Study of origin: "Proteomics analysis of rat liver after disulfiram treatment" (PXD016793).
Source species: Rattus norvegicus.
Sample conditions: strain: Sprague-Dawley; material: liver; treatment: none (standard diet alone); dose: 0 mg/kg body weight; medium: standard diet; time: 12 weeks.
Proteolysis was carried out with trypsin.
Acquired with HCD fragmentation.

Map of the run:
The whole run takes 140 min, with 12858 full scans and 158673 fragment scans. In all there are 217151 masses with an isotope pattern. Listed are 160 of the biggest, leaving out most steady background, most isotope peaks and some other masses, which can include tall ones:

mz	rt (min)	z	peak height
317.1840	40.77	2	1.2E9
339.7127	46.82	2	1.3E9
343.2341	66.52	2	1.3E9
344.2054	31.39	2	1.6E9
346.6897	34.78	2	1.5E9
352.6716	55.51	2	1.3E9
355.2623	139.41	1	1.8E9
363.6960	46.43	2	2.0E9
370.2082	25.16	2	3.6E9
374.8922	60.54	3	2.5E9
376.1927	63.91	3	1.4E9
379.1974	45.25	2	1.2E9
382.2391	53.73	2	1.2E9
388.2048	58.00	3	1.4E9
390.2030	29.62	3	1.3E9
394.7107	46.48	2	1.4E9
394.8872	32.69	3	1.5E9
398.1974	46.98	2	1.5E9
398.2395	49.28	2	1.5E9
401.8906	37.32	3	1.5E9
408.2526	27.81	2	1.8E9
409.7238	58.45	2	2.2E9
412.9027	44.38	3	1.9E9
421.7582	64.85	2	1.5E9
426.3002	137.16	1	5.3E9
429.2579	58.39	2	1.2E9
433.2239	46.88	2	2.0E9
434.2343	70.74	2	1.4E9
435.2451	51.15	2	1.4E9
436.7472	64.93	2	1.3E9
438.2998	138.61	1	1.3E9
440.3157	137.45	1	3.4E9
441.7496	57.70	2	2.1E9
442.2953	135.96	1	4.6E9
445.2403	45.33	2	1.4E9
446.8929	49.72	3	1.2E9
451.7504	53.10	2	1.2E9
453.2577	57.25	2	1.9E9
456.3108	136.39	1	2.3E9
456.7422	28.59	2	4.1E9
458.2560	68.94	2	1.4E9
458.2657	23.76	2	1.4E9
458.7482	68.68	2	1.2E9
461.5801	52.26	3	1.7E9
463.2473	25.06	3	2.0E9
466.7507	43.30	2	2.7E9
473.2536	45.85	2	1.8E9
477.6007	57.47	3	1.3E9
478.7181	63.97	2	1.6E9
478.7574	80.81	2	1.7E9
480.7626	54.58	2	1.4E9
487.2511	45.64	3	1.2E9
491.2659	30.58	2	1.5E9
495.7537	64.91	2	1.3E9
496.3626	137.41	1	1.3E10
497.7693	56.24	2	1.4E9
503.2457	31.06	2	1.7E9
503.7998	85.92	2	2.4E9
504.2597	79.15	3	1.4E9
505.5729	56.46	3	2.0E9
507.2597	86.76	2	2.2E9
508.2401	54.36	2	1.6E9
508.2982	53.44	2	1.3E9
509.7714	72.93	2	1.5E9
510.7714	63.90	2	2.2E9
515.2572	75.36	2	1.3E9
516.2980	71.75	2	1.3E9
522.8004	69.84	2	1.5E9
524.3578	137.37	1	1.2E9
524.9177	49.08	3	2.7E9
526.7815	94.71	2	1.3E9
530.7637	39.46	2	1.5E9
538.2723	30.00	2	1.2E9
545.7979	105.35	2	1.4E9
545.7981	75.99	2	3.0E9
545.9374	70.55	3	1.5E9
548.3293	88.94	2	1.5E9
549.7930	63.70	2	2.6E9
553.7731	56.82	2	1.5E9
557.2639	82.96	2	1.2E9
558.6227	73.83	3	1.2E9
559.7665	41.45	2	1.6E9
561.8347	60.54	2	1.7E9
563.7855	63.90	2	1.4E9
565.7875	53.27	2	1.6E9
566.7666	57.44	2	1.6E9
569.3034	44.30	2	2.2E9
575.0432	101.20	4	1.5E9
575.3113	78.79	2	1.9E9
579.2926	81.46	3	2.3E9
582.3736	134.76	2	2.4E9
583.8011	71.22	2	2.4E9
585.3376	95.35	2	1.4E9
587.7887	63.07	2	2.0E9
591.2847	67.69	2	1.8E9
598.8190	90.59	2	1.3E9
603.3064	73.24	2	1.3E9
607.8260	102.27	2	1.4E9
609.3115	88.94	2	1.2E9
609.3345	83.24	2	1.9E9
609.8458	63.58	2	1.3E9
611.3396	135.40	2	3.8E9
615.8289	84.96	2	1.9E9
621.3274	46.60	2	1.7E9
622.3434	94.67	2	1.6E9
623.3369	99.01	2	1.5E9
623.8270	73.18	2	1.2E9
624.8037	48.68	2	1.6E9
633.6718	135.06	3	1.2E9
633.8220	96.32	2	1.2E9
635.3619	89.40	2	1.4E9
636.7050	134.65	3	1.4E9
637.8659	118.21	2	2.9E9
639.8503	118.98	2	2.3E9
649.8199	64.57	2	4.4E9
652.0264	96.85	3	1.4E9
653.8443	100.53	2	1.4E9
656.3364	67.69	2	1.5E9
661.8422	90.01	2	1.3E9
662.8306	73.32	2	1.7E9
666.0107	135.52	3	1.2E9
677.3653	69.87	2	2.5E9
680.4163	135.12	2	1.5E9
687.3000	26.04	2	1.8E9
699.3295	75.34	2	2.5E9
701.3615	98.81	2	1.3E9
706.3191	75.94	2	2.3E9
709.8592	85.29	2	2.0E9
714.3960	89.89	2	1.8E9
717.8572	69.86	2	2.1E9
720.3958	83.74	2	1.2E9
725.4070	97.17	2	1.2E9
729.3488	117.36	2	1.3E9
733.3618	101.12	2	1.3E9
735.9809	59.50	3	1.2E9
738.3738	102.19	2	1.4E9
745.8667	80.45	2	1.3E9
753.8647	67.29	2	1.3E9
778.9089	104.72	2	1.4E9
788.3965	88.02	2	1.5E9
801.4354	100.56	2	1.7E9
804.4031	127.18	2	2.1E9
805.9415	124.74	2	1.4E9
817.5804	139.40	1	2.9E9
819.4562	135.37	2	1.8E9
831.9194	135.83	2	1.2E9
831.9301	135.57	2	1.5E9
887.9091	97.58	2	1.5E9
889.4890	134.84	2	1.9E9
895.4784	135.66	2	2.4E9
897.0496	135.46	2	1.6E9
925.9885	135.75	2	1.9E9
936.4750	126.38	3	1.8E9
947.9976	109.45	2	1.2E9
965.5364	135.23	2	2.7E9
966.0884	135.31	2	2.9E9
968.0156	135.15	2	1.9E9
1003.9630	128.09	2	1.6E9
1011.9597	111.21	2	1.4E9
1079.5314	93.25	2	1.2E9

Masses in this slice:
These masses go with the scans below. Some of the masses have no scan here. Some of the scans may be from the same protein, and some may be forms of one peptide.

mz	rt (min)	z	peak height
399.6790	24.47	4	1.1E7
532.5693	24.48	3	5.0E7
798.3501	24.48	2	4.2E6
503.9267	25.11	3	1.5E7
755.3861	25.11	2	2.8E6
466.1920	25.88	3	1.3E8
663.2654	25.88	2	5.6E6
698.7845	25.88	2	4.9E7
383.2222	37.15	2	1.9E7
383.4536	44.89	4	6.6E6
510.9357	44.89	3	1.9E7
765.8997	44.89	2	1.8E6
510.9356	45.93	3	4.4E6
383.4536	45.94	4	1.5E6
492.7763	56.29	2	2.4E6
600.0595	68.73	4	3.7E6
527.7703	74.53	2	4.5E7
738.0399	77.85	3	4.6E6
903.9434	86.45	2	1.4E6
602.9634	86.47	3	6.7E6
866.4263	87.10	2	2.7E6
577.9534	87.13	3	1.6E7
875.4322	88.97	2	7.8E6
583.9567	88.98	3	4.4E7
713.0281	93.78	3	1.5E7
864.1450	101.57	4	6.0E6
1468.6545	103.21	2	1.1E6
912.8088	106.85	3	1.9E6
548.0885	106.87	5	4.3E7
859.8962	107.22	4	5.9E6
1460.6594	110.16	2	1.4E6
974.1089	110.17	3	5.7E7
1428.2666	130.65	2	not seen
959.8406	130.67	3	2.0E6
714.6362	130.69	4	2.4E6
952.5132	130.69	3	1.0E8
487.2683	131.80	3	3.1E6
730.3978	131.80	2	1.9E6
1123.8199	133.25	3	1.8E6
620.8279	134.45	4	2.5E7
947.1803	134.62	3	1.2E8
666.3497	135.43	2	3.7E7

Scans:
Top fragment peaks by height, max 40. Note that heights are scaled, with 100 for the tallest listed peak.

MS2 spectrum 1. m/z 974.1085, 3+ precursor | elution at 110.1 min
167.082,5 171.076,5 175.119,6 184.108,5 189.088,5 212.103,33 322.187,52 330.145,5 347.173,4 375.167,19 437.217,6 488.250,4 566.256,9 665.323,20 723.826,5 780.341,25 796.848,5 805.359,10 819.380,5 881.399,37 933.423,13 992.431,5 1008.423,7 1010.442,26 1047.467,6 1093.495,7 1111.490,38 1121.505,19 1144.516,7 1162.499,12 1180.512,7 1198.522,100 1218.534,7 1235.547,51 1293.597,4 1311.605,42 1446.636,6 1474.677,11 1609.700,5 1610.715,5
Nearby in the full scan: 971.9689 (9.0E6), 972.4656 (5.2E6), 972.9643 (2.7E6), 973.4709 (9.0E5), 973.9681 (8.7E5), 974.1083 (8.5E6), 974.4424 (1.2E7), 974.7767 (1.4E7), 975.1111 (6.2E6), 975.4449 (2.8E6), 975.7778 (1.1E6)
Fragment ions: y(1) +R 175.119, y(2) +F 322.187, y(3) +D 437.217, y(4) +E 566.256, y(5) +V 665.323, y(7) +TD 881.399, y(8) +E 1010.442, y(9) +T 1111.490, y(10) +S 1198.522, y(11) +L 1311.605, y(12) +Y 1474.677, b(2) +ST 189.088, b(9) 1008.423, b(10) +I 1121.505, b(11) +N 1235.547, b(13) +PN 1446.636, b(13)++ 723.826, b(14) +Y 1609.700, b(14)++ 805.359, y(8)-H2O 992.431, y(10)-H2O 1180.512, y(11)-H2O 1293.597, b(2)-H2O 171.076, b(14)-NH3++ 796.848, internal NP-CO 184.108, internal NP 212.103, internal PNY 375.167, internal PNYL 488.250, b(14) iso1 1610.715
Rank 1: STNPQDHPMINPNYLSTETDVEDFR
Probability correct: 99%
Next best: none

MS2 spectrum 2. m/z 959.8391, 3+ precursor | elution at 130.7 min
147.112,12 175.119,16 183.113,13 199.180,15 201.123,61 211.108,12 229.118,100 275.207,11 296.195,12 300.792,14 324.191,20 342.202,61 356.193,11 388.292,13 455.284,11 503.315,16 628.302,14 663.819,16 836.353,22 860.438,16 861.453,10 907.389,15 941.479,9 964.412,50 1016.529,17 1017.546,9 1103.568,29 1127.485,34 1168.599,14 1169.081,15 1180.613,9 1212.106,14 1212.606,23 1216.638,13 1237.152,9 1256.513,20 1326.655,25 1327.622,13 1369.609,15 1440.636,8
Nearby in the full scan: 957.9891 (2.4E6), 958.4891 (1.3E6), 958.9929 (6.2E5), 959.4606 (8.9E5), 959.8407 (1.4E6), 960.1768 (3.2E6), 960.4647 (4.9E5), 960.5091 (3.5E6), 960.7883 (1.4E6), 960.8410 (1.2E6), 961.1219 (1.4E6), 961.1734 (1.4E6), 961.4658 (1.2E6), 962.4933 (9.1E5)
Fragment ions: -
Rank 1: none found

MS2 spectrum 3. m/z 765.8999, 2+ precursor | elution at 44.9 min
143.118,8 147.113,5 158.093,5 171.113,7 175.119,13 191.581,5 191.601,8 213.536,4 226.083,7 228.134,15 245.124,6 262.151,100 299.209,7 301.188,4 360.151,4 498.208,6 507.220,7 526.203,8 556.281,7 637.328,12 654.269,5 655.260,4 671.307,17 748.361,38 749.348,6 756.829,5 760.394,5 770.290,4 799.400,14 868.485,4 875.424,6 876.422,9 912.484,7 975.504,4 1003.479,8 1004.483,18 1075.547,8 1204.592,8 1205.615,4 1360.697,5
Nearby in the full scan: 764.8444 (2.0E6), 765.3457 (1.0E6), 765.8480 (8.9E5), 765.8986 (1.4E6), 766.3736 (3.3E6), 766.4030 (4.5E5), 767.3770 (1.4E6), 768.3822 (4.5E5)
Fragment ions: y(1) +K 147.113, y(5) 556.281, y(6) +D 671.307, y(7) +K 799.400, y(8) +I 912.484, y(9) +Y 1075.547, y(10) +E 1204.592, b(2) +AV 171.113, b(3) +G 228.134, b(9) 975.504, a(2) 143.118
Rank 1: AVGVEYIKDGQSHK
Probability correct: 99%
Next best: none

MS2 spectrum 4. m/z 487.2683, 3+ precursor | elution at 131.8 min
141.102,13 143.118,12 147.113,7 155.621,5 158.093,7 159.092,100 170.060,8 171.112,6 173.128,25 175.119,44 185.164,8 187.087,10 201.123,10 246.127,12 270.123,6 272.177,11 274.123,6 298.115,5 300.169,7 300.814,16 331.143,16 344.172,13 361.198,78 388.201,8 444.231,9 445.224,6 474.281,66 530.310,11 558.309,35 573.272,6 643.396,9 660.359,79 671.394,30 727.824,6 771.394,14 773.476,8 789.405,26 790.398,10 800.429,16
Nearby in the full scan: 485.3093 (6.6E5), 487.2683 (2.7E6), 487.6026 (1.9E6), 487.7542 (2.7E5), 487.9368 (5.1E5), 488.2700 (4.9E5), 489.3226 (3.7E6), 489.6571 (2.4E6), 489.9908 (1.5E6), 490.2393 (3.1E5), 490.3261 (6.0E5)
Fragment ions: y(1) +R 175.119, y(2) +W 361.198, y(3) +L 474.281, y(4) +W 660.359, y(5) +E 789.405, b(3) +KVC(cam) 388.201, b(5) +IG 558.309, b(6) +L 671.394, b(7) +E 800.429, y(1)-NH3 158.093, y(2)-NH3 344.172, y(5)-H2O 771.394, a(5) 530.310, a(6) 643.396, internal IG-CO 143.118, internal IG 171.112, internal C(cam)I-CO 246.127, internal WL-CO 272.177, internal C(cam)I 274.123, internal WL 300.169, internal C(cam)IG 331.143, internal C(cam)IGL 444.231, imm. W 159.092
Rank 1: KVC(cam)IGLEWLWR
Probability correct: 99%
Next best: none

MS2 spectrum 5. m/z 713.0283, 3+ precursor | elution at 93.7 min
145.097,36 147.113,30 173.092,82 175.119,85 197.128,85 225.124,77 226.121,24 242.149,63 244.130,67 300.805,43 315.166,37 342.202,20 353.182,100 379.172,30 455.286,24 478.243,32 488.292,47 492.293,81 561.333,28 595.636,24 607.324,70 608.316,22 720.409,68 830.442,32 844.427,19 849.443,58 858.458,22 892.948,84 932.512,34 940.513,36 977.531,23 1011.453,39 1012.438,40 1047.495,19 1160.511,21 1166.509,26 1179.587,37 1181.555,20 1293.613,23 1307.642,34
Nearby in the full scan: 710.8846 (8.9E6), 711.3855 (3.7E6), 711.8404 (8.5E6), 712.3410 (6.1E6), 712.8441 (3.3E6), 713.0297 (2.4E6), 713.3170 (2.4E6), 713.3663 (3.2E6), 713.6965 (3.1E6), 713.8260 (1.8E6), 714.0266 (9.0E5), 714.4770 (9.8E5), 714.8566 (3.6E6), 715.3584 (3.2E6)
Fragment ions: y(1) +R 175.119, y(4) +AFV 492.293, y(5) +D 607.324, y(6) +I 720.409, y(7) +E 849.443, y(8) +K 977.531, y(10) +SD 1179.587, y(11) +Q 1307.642, y(15)++ 844.427, y(16)++ +P 892.948, y(16)+++ 595.636, b(2) +(pyro)-EL 225.124, b(3) +Q 353.182, b(11) 1160.511, a(2) 197.128, internal LQ 242.149, internal DK 244.130, internal VQS 315.166, internal PGSH 379.172, internal PGSHV 478.243
Rank 1: (pyro)-ELQPGSHVQSDKEIDAFVR
Probability correct: 75%
Next best: another sequence or form, 25%

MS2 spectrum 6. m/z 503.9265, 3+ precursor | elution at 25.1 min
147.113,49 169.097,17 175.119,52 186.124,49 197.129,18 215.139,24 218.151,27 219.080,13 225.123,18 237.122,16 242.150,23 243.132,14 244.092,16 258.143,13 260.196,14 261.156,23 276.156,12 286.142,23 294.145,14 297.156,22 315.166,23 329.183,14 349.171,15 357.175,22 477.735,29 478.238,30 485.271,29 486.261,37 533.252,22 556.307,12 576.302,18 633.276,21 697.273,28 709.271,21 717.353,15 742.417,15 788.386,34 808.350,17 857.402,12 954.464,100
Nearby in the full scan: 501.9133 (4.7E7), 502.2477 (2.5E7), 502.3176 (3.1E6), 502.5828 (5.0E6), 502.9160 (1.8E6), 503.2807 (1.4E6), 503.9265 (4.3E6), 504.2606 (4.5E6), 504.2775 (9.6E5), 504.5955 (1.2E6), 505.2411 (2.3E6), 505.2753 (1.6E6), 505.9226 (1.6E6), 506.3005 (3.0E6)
Fragment ions: y(1) +K 147.113, y(3) +SD 349.171, y(5) +VQ 576.302, y(8) +GSH 857.402, y(9) +P 954.464, y(9)++ 477.735, b(2) +GK 186.124, b(3) +E 315.166, b(5) +LQ 556.307, y(10)-NH3++ 533.252, b(2)-NH3 169.097, b(3)-H2O 297.156, internal PGSHV 478.238
Rank 1: GKELQPGSHVQSDK
Probability correct: 99%
Next best: none

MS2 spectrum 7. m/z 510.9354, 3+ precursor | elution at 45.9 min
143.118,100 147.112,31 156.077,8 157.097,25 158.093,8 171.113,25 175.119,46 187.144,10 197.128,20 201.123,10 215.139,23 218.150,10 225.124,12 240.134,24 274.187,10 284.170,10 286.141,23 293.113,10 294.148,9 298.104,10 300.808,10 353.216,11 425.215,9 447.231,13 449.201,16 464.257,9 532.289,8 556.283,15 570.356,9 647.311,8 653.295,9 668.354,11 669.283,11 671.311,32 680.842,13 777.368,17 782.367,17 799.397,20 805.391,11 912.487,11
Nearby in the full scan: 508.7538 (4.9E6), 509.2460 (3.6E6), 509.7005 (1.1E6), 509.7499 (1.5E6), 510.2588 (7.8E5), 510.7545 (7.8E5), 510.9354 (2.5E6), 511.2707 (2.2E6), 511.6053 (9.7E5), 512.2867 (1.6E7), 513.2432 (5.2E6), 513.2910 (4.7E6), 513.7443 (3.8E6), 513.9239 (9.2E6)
The same neutral mass as scan 3, in a different charge state. Shared peaks include scan 3's b(2), y(1), y(5), y(6), y(7) and y(8).
Fragment ions: y(1) +K 147.112, y(2) +H 284.170, y(5) +GQS 556.283, y(6) +D 671.311, y(7) +K 799.397, y(8) +I 912.487, y(12)++ 680.842, b(2) +AV 171.113, y(6)-H2O 653.295, y(7)-NH3 782.367, a(2) 143.118, internal VG 157.097, internal GVE 286.141, internal EY 293.113, internal GVEY 449.201
Rank 1: AVGVEYIKDGQSHK
Probability correct: 99%
Next best: none

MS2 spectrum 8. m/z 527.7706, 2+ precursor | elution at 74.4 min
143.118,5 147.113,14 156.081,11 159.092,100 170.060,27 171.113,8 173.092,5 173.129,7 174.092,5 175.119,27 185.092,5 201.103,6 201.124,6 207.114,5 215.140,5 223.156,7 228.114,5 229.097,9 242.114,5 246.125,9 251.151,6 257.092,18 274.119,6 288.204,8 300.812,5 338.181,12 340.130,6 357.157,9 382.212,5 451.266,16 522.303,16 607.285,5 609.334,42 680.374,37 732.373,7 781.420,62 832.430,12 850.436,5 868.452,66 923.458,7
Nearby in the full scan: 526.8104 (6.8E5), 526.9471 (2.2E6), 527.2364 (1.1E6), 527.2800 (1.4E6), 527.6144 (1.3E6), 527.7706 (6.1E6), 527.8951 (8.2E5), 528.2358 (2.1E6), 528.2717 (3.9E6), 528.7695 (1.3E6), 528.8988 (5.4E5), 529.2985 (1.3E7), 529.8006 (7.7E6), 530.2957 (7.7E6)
Fragment ions: y(1) +R 175.119, y(2) +L 288.204, y(3) +Y 451.266, y(4) +A 522.303, y(5) +S 609.334, y(6) +A 680.374, y(7) +T 781.420, y(8) +S 868.452, b(2) +WS 274.119, y(7)-H2O++ 382.212, y(8)-H2O 850.436, b(3)-H2O 357.157, a(2) 246.125, internal TA 173.092, imm. W 159.092
Rank 1: WSTASAYLR
Probability correct: 99%
Next best: none

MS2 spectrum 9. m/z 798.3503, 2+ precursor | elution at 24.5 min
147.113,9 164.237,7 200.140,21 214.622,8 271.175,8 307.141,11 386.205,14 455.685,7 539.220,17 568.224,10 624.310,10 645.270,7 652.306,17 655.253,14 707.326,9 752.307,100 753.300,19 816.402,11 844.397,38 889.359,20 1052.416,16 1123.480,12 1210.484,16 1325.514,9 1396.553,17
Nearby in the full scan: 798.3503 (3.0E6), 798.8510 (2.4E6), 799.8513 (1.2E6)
Fragment ions: y(1) +K 147.113, y(2) +C(cam) 307.141, y(4) +C(cam)T 568.224, y(5) +S 655.253, y(6) +P 752.307, y(7) +H 889.359, y(8) +Y 1052.416, y(9) +A 1123.480, y(10) +S 1210.484, y(11) +D 1325.514, y(12) +A 1396.553, b(2) +AK 200.140, b(3) +A 271.175, b(4) +D 386.205, b(7) +SAY 707.326, b(8) +H 844.397, b(12)++ 645.270
Rank 1: AKADSAYHPSC(cam)TC(cam)K
Probability correct: 99%
Next best: none

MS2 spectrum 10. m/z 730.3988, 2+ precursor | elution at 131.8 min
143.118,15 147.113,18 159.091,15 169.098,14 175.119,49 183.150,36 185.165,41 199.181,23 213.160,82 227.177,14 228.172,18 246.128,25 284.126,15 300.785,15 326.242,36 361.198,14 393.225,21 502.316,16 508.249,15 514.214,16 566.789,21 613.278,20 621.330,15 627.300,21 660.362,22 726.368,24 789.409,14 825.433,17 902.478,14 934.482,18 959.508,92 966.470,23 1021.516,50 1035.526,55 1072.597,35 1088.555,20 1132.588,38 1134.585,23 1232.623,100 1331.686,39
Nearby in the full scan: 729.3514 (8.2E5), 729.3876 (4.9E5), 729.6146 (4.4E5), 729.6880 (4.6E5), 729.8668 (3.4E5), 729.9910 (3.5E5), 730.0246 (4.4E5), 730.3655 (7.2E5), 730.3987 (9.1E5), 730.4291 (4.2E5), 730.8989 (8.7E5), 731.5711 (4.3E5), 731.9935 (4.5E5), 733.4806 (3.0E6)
The same neutral mass as scan 4, in a different charge state and at about the same time. Recurring here: that scan's y(1), y(2), y(4) and y(5).
Fragment ions: y(1) +R 175.119, y(2) +W 361.198, y(4) +WL 660.362, y(5) +E 789.409, y(6) +L 902.478, y(7) +G 959.508, y(8) +I 1072.597, y(9) +C(cam) 1232.623, y(10) +V 1331.686, b(2) +KV 228.172, imm. W 159.091
Rank 1: KVC(cam)IGLEWLWR
Probability correct: 99%
Next best: none

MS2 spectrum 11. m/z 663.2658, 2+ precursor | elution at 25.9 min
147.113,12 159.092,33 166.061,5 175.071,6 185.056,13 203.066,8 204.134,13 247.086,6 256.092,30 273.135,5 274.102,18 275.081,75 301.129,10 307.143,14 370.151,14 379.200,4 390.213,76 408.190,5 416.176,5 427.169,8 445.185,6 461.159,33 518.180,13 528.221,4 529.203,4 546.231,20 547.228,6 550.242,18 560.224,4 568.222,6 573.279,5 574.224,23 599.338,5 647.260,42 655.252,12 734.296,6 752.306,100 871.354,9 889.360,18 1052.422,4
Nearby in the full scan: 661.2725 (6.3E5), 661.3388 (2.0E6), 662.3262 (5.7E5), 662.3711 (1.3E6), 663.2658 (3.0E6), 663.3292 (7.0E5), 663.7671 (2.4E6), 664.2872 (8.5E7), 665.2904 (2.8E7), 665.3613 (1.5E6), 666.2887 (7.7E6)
Compared with scan 9, this peptide measures about 270.17 Da lighter. Shared peaks include scan 9's y(1), y(2), y(4), y(5), y(6), y(7) and y(8). Shifted by that mass: that scan's b(8) to 574.224 (b(5) here).
Fragment ions: y(1) +K 147.113, y(2) +C(cam) 307.143, y(3) +T 408.190, y(4) +C(cam) 568.222, y(5) +S 655.252, y(6) +P 752.306, y(7) +H 889.360, y(7)++ 445.185, y(8) +Y 1052.422, b(2) +DS 203.066, b(3) +A 274.102, b(5) +YH 574.224, y(6)-H2O 734.296, y(7)-H2O 871.354, b(2)-H2O 185.056, b(3)-H2O 256.092, a(2) 175.071, a(5) 546.231, internal YH-CO 273.135, internal YH 301.129
Rank 1: DSAYHPSC(cam)TC(cam)K
Probability correct: 99%
Next best: none

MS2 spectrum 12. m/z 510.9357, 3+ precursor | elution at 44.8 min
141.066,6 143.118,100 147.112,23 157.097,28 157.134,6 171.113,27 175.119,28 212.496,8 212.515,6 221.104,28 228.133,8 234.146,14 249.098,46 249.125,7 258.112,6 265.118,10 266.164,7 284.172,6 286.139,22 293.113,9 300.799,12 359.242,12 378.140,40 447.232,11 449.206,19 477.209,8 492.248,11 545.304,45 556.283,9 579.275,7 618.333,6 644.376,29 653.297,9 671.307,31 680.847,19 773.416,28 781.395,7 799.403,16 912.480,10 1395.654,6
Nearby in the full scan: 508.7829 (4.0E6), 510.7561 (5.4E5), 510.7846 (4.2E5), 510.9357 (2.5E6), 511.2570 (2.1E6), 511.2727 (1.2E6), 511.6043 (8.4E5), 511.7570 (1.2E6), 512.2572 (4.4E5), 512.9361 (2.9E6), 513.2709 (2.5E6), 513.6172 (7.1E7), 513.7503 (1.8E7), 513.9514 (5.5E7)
Same neutral mass as scan 3, in a different charge state and at about the same time. Recurring here: that scan's b(2), b(3), y(1), y(5), y(6), y(7) and y(8).
Fragment ions: y(1) +K 147.112, y(2) +H 284.172, y(5) +GQS 556.283, y(6) +D 671.307, y(7) +K 799.403, y(8) +I 912.480, y(12)++ 680.847, b(2) +AV 171.113, b(3) +G 228.133, y(6)-H2O 653.297, y(7)-H2O 781.395, a(2) 143.118, internal GVE 286.139
Rank 1: AVGVEYIKDGQSHK
Probability correct: 99%
Next best: none

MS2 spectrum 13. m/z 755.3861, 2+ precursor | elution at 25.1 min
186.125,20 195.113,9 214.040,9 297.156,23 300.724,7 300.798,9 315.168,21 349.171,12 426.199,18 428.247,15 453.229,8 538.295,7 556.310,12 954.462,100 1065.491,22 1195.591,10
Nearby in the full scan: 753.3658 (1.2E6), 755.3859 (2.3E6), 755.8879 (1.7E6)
Same neutral mass as scan 6, in a different charge state and at about the same time. Recurring here: scan 6's b(2), b(3), b(5), y(3) and y(9).
Fragment ions: y(3) +SDK 349.171, y(9) 954.462, y(11) +LQ 1195.591, b(2) +GK 186.125, b(3) +E 315.168, b(4) +L 428.247, b(5) +Q 556.310, y(10)-NH3 1065.491, b(3)-H2O 297.156, b(5)-H2O 538.295
Rank 1: GKELQPGSHVQSDK
Probability correct: 90%
Next best: none

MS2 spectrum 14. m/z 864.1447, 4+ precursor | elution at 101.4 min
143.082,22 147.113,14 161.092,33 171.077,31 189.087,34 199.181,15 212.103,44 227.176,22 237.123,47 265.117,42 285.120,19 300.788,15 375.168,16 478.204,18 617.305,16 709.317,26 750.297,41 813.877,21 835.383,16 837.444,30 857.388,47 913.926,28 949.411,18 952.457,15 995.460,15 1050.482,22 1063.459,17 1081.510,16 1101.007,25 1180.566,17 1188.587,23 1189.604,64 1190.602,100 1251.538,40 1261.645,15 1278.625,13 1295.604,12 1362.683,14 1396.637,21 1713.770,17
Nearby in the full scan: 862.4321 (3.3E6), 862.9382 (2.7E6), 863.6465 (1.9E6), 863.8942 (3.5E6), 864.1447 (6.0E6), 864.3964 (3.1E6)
Fragment ions: y(1) +K 147.113, y(6) 837.444, y(7) +D 952.457, y(8) +E 1081.510, y(9) +V 1180.566, y(10) +D 1295.604, y(11) +T 1396.637, y(13)++ +TE 813.877, y(14) +S 1713.770, y(14)++ 857.388, y(15)++ +L 913.926, y(16)++ +Y 995.460, y(18)++ +PN 1101.007, y(26)+++ 1050.482, b(2) +ST 189.087, b(11) 1251.538, b(2)-H2O 171.077, b(3)-H2O 285.120, a(2) 161.092, internal NP 212.103, internal M(ox)IN 375.168, internal PQDH 478.204
Rank 1: STNPQDHPM(ox)INPNYLSTETDVEDFRQC(cam)VK with an M+2 precursor
Probability correct: 90%
Next best: none

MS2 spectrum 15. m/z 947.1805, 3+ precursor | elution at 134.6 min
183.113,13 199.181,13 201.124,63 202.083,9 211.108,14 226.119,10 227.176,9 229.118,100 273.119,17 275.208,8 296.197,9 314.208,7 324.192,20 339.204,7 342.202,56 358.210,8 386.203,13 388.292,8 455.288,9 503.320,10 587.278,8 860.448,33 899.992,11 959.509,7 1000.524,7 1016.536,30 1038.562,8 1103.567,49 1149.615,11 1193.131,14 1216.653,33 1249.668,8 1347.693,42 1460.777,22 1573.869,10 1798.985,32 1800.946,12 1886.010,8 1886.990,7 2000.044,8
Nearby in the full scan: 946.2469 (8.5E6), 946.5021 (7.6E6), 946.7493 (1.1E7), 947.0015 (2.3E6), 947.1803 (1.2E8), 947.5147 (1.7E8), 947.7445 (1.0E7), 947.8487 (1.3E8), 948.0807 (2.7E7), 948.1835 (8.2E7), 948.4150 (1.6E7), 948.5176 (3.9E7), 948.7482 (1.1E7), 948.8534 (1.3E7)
Fragment ions: y(2) +KK 275.208, y(3) +L 388.292, y(4) +D 503.320, y(8) 860.448, y(9) +V 959.509, y(10) +G 1016.536, y(11) +S 1103.567, y(12) +L 1216.653, y(13) +M 1347.693, y(14) +L 1460.777, y(15) +L 1573.869, y(17) +PQ 1798.985, y(17)++ 899.992, y(18) +S 1886.010, y(19) +N 2000.044, y(19)++ 1000.524, y(23)++ 1149.615, y(24)++ +S 1193.131, y(25)++ +L 1249.668, b(2) +EV 229.118, b(3) +I 342.202, b(4) +L 455.288, b(2)-H2O 211.108, b(3)-H2O 324.192, a(2) 201.124, a(3) 314.208, internal IL-CO 199.181, internal NS 202.083, internal PQ 226.119, internal IL 227.176, internal SGGA 273.119, internal PQL 339.204, internal AINS 386.203
Rank 1: EVILSGGAINSPQLLMLSGVGNADDLKK
Probability correct: 99%
Next best: none

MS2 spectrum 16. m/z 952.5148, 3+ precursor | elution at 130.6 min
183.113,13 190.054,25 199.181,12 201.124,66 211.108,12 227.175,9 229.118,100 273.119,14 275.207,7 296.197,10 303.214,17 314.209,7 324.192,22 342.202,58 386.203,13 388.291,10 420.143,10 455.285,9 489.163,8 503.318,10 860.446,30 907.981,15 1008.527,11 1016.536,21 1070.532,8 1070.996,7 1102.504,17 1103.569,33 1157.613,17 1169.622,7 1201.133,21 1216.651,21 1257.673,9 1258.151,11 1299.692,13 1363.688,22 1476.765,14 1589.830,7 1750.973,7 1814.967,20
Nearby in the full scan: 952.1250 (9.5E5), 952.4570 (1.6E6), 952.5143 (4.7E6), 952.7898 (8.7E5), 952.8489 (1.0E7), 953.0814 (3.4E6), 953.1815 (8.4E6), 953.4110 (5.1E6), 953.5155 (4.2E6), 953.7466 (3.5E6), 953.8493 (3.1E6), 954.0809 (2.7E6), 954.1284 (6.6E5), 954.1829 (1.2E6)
Relative to scan 15, this peptide measures about 16.00 Da heavier. Recurring here: that scan's b(4), y(2), y(3), y(4), y(8), y(10), y(11) and y(12). Moved by the same mass, divided by the ion's charge: scan 15's y(13) to 1363.688, y(14) to 1476.765, y(17) to 1814.967, y(17)++ to 907.981, y(19)++ to 1008.527.
Fragment ions: y(2) +KK 275.207, y(3) +L 388.291, y(4) +D 503.318, y(8) 860.446, y(10) +GV 1016.536, y(11) +S 1103.569, y(12) +L 1216.651, y(13) +M(ox) 1363.688, y(14) +L 1476.765, y(17) +PQL 1814.967, y(17)++ 907.981, y(19)++ +NS 1008.527, y(23)++ 1157.613, y(24)++ +S 1201.133, y(25)++ +L 1257.673, b(2) +EV 229.118, b(3) +I 342.202, b(4) +L 455.285, y(13)-CH4SO 1299.692, y(17)-CH4SO 1750.973, b(2)-H2O 211.108, b(3)-H2O 324.192, a(2) 201.124, a(3) 314.209, internal IL-CO 199.181, internal IL 227.175, internal SGGA 273.119, internal AINS 386.203
Rank 1: EVILSGGAINSPQLLM(ox)LSGVGNADDLKK
Probability correct: 99%
Next best: none

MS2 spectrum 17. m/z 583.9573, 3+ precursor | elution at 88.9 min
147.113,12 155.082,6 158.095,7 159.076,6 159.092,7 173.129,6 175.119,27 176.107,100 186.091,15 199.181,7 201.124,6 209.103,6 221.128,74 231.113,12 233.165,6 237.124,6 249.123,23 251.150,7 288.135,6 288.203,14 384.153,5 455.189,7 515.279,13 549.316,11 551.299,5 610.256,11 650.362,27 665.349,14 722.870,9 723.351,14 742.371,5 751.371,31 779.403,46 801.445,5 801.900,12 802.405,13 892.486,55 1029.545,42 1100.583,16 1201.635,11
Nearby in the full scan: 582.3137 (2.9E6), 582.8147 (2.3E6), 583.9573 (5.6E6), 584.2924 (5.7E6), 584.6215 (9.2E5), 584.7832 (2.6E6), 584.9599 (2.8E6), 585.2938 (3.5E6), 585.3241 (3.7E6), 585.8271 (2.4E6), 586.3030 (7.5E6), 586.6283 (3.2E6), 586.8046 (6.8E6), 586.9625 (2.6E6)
Fragment ions: y(1) +R 175.119, y(2) +I 288.203, y(5) +GGF 549.316, y(6) +T 650.362, y(7) +E 779.403, y(8) +L 892.486, y(9) +H 1029.545, y(9)++ 515.279, y(10) +A 1100.583, y(11) +T 1201.635, y(13)++ +GA 665.349, y(14)++ +D 722.870, y(15)++ +G 751.371, y(16)++ +T 801.900, b(2) +FT 249.123, y(1)-NH3 158.095, y(15)-H2O++ 742.371, b(2)-H2O 231.113, b(3)-H2O 288.135, a(2) 221.128, internal TG 159.076, internal AH 209.103, internal HL 251.150, y(16)++ iso1 802.405
Rank 1: FTGDGATAHLETGGFIR
Probability correct: 99%
Next best: none

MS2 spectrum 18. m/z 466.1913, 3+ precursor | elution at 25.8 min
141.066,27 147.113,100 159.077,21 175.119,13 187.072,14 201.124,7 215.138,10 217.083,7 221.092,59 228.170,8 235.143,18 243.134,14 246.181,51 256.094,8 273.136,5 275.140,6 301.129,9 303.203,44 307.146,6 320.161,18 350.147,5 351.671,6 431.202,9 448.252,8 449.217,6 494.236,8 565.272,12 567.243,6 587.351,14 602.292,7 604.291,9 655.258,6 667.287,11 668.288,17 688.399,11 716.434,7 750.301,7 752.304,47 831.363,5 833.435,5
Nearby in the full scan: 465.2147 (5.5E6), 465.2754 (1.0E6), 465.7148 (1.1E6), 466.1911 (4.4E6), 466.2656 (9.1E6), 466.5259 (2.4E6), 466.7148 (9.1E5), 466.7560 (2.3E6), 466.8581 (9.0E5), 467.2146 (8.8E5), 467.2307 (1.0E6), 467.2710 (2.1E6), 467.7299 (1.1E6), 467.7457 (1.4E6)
Against scan 11, the neutral mass is about 71.04 Da heavier. The two peak together, so the shorter may have broken off the longer in the ion source. Recurring here: scan 11's y(1), y(2), y(5) and y(6).
Fragment ions: y(1) +K 147.113, y(2) +C(cam) 307.146, y(5) +SC(cam)T 655.258, y(6) +P 752.304, b(2) +AD 187.072, b(3)-H2O 256.094, a(2) 159.077
Rank 1: ADSAYHPSC(cam)TC(cam)K
Probability correct: 90%
Next best: none

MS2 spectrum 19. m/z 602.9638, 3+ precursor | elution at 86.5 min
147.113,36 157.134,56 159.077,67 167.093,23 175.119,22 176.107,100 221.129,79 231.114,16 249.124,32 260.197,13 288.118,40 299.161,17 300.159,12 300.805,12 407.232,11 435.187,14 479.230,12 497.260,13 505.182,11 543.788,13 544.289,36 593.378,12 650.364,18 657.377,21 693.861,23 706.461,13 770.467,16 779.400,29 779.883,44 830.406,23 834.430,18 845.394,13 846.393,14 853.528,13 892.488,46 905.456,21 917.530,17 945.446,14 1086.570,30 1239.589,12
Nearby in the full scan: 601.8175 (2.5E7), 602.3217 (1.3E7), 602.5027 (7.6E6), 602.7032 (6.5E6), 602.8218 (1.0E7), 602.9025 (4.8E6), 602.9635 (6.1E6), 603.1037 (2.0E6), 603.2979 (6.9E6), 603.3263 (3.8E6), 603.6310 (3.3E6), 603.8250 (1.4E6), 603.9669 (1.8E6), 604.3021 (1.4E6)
Compared with scan 17, this peptide measures about 57.02 Da heavier. Shared peaks include that scan's b(2), y(1), y(6), y(7) and y(8). Shifted by that mass, divided by the ion's charge: that scan's y(9) to 1086.570, y(9)++ to 543.788, y(13)++ to 693.861, y(15)++ to 779.883, y(16)++ to 830.406.
Fragment ions: y(1) +R 175.119, y(6) 650.364, y(7) +E 779.400, y(8) +L 892.488, y(9) +H(cam) 1086.570, y(9)++ 543.788, y(13)++ 693.861, y(15)++ +GD 779.883, y(16)++ +T 830.406, b(2) +FT 249.124, b(2)-H2O 231.114, a(2) 221.129, internal ETG 288.118
Rank 1: FTGDGATAH(cam)LETGGFIR
Probability correct: 90%
Next best: none

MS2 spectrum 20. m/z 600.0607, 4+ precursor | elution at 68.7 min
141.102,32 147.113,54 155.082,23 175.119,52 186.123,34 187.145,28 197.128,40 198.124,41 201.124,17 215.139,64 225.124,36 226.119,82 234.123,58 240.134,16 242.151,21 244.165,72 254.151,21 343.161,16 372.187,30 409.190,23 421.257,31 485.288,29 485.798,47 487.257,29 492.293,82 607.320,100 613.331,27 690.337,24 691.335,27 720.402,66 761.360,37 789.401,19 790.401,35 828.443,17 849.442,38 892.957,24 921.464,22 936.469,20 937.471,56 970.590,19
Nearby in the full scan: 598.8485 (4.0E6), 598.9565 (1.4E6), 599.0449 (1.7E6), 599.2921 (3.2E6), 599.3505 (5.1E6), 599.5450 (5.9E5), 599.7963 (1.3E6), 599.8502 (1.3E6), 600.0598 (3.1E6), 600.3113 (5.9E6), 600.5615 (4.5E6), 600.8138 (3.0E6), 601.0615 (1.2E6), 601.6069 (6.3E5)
Fragment ions: y(1) +R 175.119, y(3) +FV 421.257, y(4) +A 492.293, y(5) +D 607.320, y(6) +I 720.402, y(7) +E 849.442, y(16)++ 892.957, b(3) +GK(cam)E 372.187, b(5) +LQ 613.331, b(2)-NH3 226.119
Rank 1: GK(cam)ELQPGSHVQSDKEIDAFVR
Probability correct: 15%
Next best: (cam)-GKELQPGSHVQSDKEIDAFVR, 15%; another sequence or form, 70%
The fragments leave the site open.

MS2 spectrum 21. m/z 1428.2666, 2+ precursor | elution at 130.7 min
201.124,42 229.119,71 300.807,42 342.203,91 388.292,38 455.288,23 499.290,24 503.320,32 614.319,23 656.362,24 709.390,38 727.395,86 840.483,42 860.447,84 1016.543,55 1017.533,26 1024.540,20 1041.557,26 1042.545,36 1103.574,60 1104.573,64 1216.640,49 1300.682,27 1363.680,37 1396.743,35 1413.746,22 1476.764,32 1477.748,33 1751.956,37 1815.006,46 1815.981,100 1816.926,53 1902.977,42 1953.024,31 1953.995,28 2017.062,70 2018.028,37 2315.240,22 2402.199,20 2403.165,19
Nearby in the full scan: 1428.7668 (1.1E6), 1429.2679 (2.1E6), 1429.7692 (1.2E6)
Same neutral mass as scan 16, in a different charge state and at about the same time. Recurring here: that scan's y(3), y(4), y(8), y(10), y(11), y(12), y(13) and y(14).
Fragment ions: y(3) +LKK 388.292, y(4) +D 503.320, y(8) 860.447, y(10) +GV 1016.543, y(11) +S 1103.574, y(12) +L 1216.640, y(13) +M(ox) 1363.680, y(14) +L 1476.764, b(2) +EV 229.119, b(3) +I 342.203, b(4) +L 455.288, b(7) +SGG 656.362, b(8) +A 727.395, b(9) +I 840.483, b(11) +NS 1041.557, b(8)-H2O 709.390, b(11)-NH3 1024.540, a(2) 201.124, y(11) iso1 1104.573
Rank 1: EVILSGGAINSPQLLM(ox)LSGVGNADDLKK
Probability correct: 99%
Next best: none

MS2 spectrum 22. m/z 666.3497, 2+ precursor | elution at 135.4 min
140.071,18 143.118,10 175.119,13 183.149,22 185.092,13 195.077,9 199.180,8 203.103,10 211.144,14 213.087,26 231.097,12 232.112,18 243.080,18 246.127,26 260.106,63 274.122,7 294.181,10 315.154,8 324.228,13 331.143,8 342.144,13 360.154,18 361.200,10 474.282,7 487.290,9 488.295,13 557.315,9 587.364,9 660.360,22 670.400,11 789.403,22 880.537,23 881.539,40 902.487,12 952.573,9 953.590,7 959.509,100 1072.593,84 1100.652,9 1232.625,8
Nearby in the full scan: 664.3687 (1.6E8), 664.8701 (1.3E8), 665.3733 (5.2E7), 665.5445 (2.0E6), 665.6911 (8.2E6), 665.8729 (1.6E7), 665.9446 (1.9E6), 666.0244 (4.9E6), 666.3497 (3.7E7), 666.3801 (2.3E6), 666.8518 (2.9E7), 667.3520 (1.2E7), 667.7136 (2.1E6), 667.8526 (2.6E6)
Compared with scan 10, the neutral mass is about 128.10 Da lighter. Shared peaks include that scan's y(1), y(2), y(4), y(5), y(6), y(7), y(8) and y(9).
Fragment ions: y(1) +R 175.119, y(2) +W 361.200, y(3) +L 474.282, y(4) +W 660.360, y(5) +E 789.403, y(6) +L 902.487, y(7) +G 959.509, y(8) +I 1072.593, y(9) +C(cam) 1232.625, b(2) +VC(cam) 260.106, a(2) 232.112, internal C(cam)I-CO 246.127, internal C(cam)I 274.122, internal C(cam)IG 331.143
Rank 1: VC(cam)IGLEWLWR
Probability correct: 99%
Next best: none

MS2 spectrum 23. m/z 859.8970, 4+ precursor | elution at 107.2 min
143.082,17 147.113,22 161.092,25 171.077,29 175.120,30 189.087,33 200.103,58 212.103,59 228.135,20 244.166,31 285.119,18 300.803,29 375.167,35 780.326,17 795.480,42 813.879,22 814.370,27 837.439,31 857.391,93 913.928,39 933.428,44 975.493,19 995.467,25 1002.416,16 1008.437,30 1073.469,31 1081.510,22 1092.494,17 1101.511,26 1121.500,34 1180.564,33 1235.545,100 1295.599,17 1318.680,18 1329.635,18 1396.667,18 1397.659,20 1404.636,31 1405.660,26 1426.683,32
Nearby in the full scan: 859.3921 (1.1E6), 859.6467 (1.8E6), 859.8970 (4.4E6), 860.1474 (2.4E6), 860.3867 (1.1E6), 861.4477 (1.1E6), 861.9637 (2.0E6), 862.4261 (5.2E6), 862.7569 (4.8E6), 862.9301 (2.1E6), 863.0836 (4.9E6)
Fragment ions: y(1) +K 147.113, y(6) 837.439, y(8) +ED 1081.510, y(9) +V 1180.564, y(10) +D 1295.599, y(11) +T 1396.667, y(13)++ +TE 813.879, y(14)++ +S 857.391, y(15)++ +L 913.928, y(16)++ +Y 995.467, b(2) +ST 189.087, b(7) 780.326, b(10) +PMI 1121.500, b(11) +N 1235.545, y(18)-NH3++ 1092.494, b(2)-H2O 171.077, b(3)-H2O 285.119, a(2) 161.092, internal NP 212.103, internal IN 228.135, internal PNY 375.167, y(11) iso1 1397.659
Rank 1: STNPQDHPMINPNYLSTETDVEDFRQC(cam)VK with an M+1 precursor
Probability correct: 80%
Next best: STNPQDHPMINPN(deam)YLSTETDVEDFRQC(cam)VK, 15%
The 1 Da shift has two readings: isotope or deamidation.

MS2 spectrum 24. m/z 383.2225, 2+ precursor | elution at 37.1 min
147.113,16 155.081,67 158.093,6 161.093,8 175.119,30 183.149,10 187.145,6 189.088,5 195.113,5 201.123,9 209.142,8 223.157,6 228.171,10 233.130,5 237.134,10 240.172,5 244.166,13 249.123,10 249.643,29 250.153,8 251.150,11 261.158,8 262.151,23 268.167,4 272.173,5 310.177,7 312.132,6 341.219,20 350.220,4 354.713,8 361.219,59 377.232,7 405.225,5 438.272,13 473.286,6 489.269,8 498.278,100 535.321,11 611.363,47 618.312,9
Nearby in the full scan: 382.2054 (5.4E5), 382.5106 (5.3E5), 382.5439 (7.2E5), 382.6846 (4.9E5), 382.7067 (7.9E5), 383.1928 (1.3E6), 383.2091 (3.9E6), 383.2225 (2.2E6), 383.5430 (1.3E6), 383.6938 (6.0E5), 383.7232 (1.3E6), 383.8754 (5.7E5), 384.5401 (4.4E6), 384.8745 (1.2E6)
Fragment ions: y(1) +R 175.119, y(2) +S 262.151, y(3) +V 361.219, y(4) +H 498.278, y(4)++ 249.643, y(5) +L 611.363, y(6)++ +P 354.713, b(2) +GP 155.081, b(3) +L 268.167, b(4) +H 405.225, y(1)-NH3 158.093, b(3)-H2O 250.153, a(3) 240.172, a(4) 377.232, internal HV-CO 209.142, internal LH-CO 223.157, internal HV 237.134, internal LH 251.150, internal LHV 350.220
Rank 1: GPLHVSR
Probability correct: 99%
Next best: none

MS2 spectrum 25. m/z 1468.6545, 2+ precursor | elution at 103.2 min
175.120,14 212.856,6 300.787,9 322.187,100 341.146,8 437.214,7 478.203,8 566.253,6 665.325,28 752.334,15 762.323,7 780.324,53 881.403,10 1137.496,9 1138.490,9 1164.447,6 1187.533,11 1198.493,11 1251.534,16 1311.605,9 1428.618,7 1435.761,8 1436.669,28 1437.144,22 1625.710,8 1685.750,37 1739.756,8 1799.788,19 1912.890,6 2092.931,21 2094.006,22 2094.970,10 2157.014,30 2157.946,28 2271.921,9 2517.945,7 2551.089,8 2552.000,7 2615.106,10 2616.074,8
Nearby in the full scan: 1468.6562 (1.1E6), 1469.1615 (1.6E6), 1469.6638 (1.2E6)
Relative to scan 1, the neutral mass is about 15.99 Da heavier. Shared peaks include that scan's y(1), y(2), y(3), y(4), y(5), y(7) and y(11). Moved by the same mass: that scan's b(10) to 1137.496, b(11) to 1251.534, b(14) to 1625.710.
Fragment ions: y(1) +R 175.120, y(2) +F 322.187, y(3) +D 437.214, y(4) +E 566.253, y(5) +V 665.325, y(7) +TD 881.403, y(11) 1311.605, y(14) +PNY 1685.750, y(15) +N 1799.788, y(16) +I 1912.890, y(18) +PM(ox) 2157.014, b(7) 780.324, b(10) +PM(ox)I 1137.496, b(11) +N 1251.534, b(14) +PNY 1625.710, b(23) 2615.106, b(7)-H2O 762.323, a(7) 752.334, internal PQD 341.146, internal PQDH 478.203, b(10) iso1 1138.490
Rank 1: STNPQDHPM(ox)INPNYLSTETDVEDFR
Probability correct: 90%
Next best: none

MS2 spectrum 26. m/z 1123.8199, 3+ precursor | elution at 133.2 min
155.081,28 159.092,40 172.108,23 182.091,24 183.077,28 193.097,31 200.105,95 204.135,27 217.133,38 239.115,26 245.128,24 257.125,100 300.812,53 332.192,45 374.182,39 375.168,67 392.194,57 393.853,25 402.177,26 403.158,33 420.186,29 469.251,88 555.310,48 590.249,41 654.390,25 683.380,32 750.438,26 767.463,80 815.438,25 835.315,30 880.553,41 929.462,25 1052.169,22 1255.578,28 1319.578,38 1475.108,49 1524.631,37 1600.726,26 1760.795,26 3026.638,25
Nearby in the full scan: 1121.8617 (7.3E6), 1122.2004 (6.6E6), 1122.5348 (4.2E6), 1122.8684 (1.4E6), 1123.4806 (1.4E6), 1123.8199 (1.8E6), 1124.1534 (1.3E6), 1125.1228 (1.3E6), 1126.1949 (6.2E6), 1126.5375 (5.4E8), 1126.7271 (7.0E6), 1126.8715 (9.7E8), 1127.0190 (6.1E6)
Fragment ions: y(2) +GK 204.135, y(3) +Q 332.192, y(4) +H 469.251, y(6) +TI 683.380, y(8) +DM 929.462, y(11) +GWM(ox) 1319.578, b(2) +QA 200.105, b(3) +G 257.125, b(4) +Y 420.186, b(2)-H2O 182.091, b(2)-NH3 183.077, b(3)-H2O 239.115, b(4)-H2O 402.177, b(4)-NH3 403.158, a(2) 172.108, a(4) 392.194, internal PF-CO 217.133, internal PF 245.128, internal PFTED 590.249, imm. W 159.092
Rank 1: QAGYPFTEDMNGFQQEGFGWM(ox)DMTIHQGK with an M+3 precursor
Probability correct: 70%
Next best: QAGYPFTEDMNGFQQEGFGW(ox)MDMTIHQGK with an M+3 precursor, 5%; QAGYPFTEDMN(deam)GFQQEGFGWM(ox)DMTIHQGK with an M+2 precursor, 5%; QAGYPFTEDMNGFQQEGFGWMDM(ox)TIHQGK with an M+3 precursor, 5%

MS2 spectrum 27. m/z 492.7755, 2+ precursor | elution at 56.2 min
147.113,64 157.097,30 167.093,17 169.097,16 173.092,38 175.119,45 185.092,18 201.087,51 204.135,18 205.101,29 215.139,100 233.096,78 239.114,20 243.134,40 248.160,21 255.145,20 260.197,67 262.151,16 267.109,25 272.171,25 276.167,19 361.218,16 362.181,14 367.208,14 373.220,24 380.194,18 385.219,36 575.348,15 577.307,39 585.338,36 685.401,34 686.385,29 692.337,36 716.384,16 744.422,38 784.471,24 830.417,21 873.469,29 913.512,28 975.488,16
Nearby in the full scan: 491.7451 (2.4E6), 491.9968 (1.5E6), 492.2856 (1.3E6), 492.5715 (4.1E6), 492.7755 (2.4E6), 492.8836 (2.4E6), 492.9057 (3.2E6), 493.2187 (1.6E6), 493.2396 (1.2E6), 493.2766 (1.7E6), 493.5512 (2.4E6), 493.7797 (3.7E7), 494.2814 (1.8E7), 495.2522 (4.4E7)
Fragment ions: -
Rank 1: unknown

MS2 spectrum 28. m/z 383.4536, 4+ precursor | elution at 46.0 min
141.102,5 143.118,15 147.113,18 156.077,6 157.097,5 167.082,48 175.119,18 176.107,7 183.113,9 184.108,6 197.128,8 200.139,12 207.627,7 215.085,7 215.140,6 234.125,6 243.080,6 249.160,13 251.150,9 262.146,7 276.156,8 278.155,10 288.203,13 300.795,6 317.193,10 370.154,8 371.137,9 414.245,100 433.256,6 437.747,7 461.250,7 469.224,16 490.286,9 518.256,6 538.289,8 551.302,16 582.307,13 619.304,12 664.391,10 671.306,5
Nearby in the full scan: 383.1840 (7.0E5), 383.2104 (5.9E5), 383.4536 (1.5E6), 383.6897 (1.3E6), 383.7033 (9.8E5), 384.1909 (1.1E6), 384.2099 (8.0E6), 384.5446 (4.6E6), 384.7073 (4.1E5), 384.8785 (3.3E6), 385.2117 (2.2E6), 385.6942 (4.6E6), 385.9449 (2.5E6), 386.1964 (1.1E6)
Fragment ions: y(1) +K 147.113, y(6) 671.306, y(9)++ +YIK 538.289, b(6) 619.304, a(2) 143.118, a(3) 200.139
Rank 1: AVGVEYIKDGQSHK
Probability correct: 90%
Next best: none

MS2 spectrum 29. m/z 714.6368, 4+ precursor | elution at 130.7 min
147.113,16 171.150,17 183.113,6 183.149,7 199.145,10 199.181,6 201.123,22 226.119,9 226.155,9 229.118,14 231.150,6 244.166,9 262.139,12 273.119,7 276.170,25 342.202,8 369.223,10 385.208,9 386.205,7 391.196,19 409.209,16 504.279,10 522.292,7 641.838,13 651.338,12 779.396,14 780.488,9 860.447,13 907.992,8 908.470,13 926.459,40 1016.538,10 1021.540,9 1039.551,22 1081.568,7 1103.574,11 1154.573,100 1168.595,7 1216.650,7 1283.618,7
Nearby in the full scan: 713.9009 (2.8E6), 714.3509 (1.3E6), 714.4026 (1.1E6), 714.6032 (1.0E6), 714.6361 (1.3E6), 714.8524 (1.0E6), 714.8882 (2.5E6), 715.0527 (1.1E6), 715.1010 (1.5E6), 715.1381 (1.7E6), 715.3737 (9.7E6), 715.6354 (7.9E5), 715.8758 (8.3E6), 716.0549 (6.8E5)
Same neutral mass as scan 21, at another charge and at about the same time. Shared peaks include that scan's b(2), b(3), y(8), y(10), y(11) and y(12).
Fragment ions: y(1) +K 147.113, y(8) 860.447, y(10) +GV 1016.538, y(11) +S 1103.574, y(12) +L 1216.650, y(17)++ 907.992, b(2) +EV 229.118, b(3) +I 342.202, a(2) 201.123
Rank 1: EVILSGGAINSPQLLM(ox)LSGVGNADDLKK
Probability correct: 90%
Next best: none
Probably co-isolated: FKDIFQEIFDK [z=2] - y(2) 262.139, b(2) 276.170, b(3) 391.196, y(3) 409.209, b(4) 504.279, y(4) 522.292, y(5) 651.338, y(6) 779.396, y(7) 926.459, b(8) 1021.540, y(8) 1039.551, y(9) 1154.573

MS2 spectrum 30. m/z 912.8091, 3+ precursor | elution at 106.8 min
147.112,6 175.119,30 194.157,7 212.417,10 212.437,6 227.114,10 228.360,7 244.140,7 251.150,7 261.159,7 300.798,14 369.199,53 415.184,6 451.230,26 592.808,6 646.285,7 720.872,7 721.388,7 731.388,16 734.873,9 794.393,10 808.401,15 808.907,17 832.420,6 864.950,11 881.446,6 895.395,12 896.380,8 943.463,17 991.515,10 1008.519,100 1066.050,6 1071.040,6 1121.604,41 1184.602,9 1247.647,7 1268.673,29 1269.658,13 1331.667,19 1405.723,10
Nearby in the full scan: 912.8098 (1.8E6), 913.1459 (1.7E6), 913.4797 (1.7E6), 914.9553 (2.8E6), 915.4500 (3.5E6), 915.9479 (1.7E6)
Fragment ions: y(1) +R 175.119, y(3) +HG 369.199, y(9) 1008.519, y(10) +L 1121.604, y(11) +F 1268.673, y(12) +H 1405.723, b(2) +SR 244.140, b(7) 731.388, b(9) +PD 943.463, b(11) +IQ 1184.602, b(11)++ 592.808, b(12) +F 1331.667, b(13)++ +H 734.873, b(14)++ +F 808.401, b(15)++ +L 864.950, y(14)-NH3++ 832.420, b(2)-NH3 227.114, internal FL 261.159, b(14)++ iso1 808.907
Rank 1: SRPGVPHPDIQFHFLPSQVIDHGR
Probability correct: 90%
Next best: none

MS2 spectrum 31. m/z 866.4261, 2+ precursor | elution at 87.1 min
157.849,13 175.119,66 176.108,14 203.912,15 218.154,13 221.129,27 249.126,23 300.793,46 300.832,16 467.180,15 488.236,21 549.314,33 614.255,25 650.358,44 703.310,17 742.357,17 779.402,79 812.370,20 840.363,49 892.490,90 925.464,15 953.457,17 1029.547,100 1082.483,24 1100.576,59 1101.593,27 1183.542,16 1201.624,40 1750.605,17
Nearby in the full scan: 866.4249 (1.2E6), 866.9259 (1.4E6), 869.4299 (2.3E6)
Relative to scan 17, this peptide measures about 18.01 Da lighter. Recurring here: scan 17's y(1), y(5), y(6), y(7), y(8), y(9), y(10) and y(11). Moved by the same mass, divided by the ion's charge: that scan's y(15)++ to 742.357.
Fragment ions: y(1) +R 175.119, y(5) 549.314, y(6) +T 650.358, y(7) +E 779.402, y(8) +L 892.490, y(9) +H 1029.547, y(10) +A 1100.576, y(11) +T 1201.624, y(15)++ 742.357, b(2) +FT 249.126, b(8) 703.310, b(9) +H 840.363, b(10) +L 953.457, b(11) +E 1082.483, b(12) +T 1183.542, b(7)-H2O 614.255, a(2) 221.129, a(9) 812.370
Rank 1: FTGD(-h2o)GATAHLETGGFIR
Probability correct: 85%
Next best: another sequence or form, 15%

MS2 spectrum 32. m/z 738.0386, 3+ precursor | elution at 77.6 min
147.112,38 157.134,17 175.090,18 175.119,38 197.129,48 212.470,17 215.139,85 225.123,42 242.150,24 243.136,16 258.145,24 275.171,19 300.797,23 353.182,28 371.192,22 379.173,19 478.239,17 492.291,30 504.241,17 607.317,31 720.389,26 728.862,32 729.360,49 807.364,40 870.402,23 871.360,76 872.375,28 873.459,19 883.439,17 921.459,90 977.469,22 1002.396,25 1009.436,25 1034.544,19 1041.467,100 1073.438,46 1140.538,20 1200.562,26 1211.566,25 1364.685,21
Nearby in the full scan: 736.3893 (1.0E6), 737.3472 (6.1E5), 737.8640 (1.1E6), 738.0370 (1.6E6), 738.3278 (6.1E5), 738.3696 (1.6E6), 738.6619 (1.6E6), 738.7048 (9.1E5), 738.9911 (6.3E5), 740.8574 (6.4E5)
Fragment ions: y(1) +R 175.119, y(4) +AFV 492.291, y(5) +D 607.317, y(8) +K(cam)EI 1034.544, y(11) +QSD 1364.685, y(16)++ 921.459, b(2) +EL 243.136, b(3) +Q 371.192, b(2)-H2O 225.123, b(3)-H2O 353.182, a(2) 215.139, internal PGSH 379.173, internal PGSHV 478.239
Rank 1: ELQPGSHVQSDK(cam)EIDAFVR
Probability correct: 35%
Next best: another sequence or form, 65%

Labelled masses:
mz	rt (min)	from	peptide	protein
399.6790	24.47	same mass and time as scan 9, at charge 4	AKADSAYHPSC(cam)TC(cam)K	Chdh
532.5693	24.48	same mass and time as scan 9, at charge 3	AKADSAYHPSC(cam)TC(cam)K	Chdh
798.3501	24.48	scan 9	AKADSAYHPSC(cam)TC(cam)K	Chdh
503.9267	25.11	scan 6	GKELQPGSHVQSDK	Chdh
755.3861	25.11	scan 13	GKELQPGSHVQSDK	Chdh
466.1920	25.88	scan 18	ADSAYHPSC(cam)TC(cam)K	Chdh
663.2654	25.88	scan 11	DSAYHPSC(cam)TC(cam)K	Chdh
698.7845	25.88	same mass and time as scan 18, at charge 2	ADSAYHPSC(cam)TC(cam)K	Chdh
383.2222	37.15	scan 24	GPLHVSR	Chdh
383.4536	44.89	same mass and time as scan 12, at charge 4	AVGVEYIKDGQSHK	Chdh
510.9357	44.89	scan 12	AVGVEYIKDGQSHK	Chdh
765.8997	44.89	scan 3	AVGVEYIKDGQSHK	Chdh
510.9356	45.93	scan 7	AVGVEYIKDGQSHK	Chdh
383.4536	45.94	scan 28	AVGVEYIKDGQSHK	Chdh
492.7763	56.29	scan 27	unknown	-
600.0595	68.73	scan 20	GK(cam)ELQPGSHVQSDKEIDAFVR (only a guess)	Chdh, if the peptide is right
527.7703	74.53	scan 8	WSTASAYLR	Chdh
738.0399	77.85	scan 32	ELQPGSHVQSDK(cam)EIDAFVR (only a guess)	Chdh, if the peptide is right
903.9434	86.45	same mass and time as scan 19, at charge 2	FTGDGATAH(cam)LETGGFIR	Chdh
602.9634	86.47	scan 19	FTGDGATAH(cam)LETGGFIR	Chdh
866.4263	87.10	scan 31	FTGD(-h2o)GATAHLETGGFIR	Chdh
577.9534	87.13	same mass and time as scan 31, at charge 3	FTGD(-h2o)GATAHLETGGFIR	Chdh
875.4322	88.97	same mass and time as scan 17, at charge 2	FTGDGATAHLETGGFIR	Chdh
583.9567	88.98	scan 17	FTGDGATAHLETGGFIR	Chdh
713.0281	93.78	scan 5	(pyro)-ELQPGSHVQSDKEIDAFVR (uncertain)	Chdh, if the peptide is right
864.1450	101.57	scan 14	STNPQDHPM(ox)INPNYLSTETDVEDFRQC(cam)VK with an M+2 precursor	Chdh
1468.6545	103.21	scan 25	STNPQDHPM(ox)INPNYLSTETDVEDFR	Chdh
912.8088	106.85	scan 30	SRPGVPHPDIQFHFLPSQVIDHGR	Chdh
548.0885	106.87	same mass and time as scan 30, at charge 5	SRPGVPHPDIQFHFLPSQVIDHGR	Chdh
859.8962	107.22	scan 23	STNPQDHPMINPNYLSTETDVEDFRQC(cam)VK with an M+1 precursor (uncertain)	Chdh
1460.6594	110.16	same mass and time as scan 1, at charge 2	STNPQDHPMINPNYLSTETDVEDFR	Chdh
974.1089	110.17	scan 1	STNPQDHPMINPNYLSTETDVEDFR	Chdh
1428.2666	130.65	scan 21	EVILSGGAINSPQLLM(ox)LSGVGNADDLKK	Chdh
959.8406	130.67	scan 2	unknown	-
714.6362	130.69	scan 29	EVILSGGAINSPQLLM(ox)LSGVGNADDLKK	Chdh
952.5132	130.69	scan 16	EVILSGGAINSPQLLM(ox)LSGVGNADDLKK	Chdh
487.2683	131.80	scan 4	KVC(cam)IGLEWLWR	Chdh
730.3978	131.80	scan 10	KVC(cam)IGLEWLWR	Chdh
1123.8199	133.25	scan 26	QAGYPFTEDMNGFQQEGFGWM(ox)DMTIHQGK with an M+3 precursor (modification uncertain)	Chdh
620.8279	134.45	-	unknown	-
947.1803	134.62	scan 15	EVILSGGAINSPQLLMLSGVGNADDLKK	Chdh
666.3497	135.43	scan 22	VC(cam)IGLEWLWR	Chdh

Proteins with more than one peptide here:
- Scans 1, 3, 4, 6, 7, 8, 9, 10, 11, 12, 13, 14, 15, 16, 17, 18, 19, 21, 22, 23, 24, 25, 26, 28, 29, 30 and 31: 15 peptides of Choline dehydrogenase, mitochondrial (Chdh, Q6UPE0). These scans cover residues 190-196, 213-241, 243-251, 277-290, 296-323, 366-417, 444-472, 488-501 and 509-522 of its 599 residues. Scans 5, 20 and 32 may belong here too.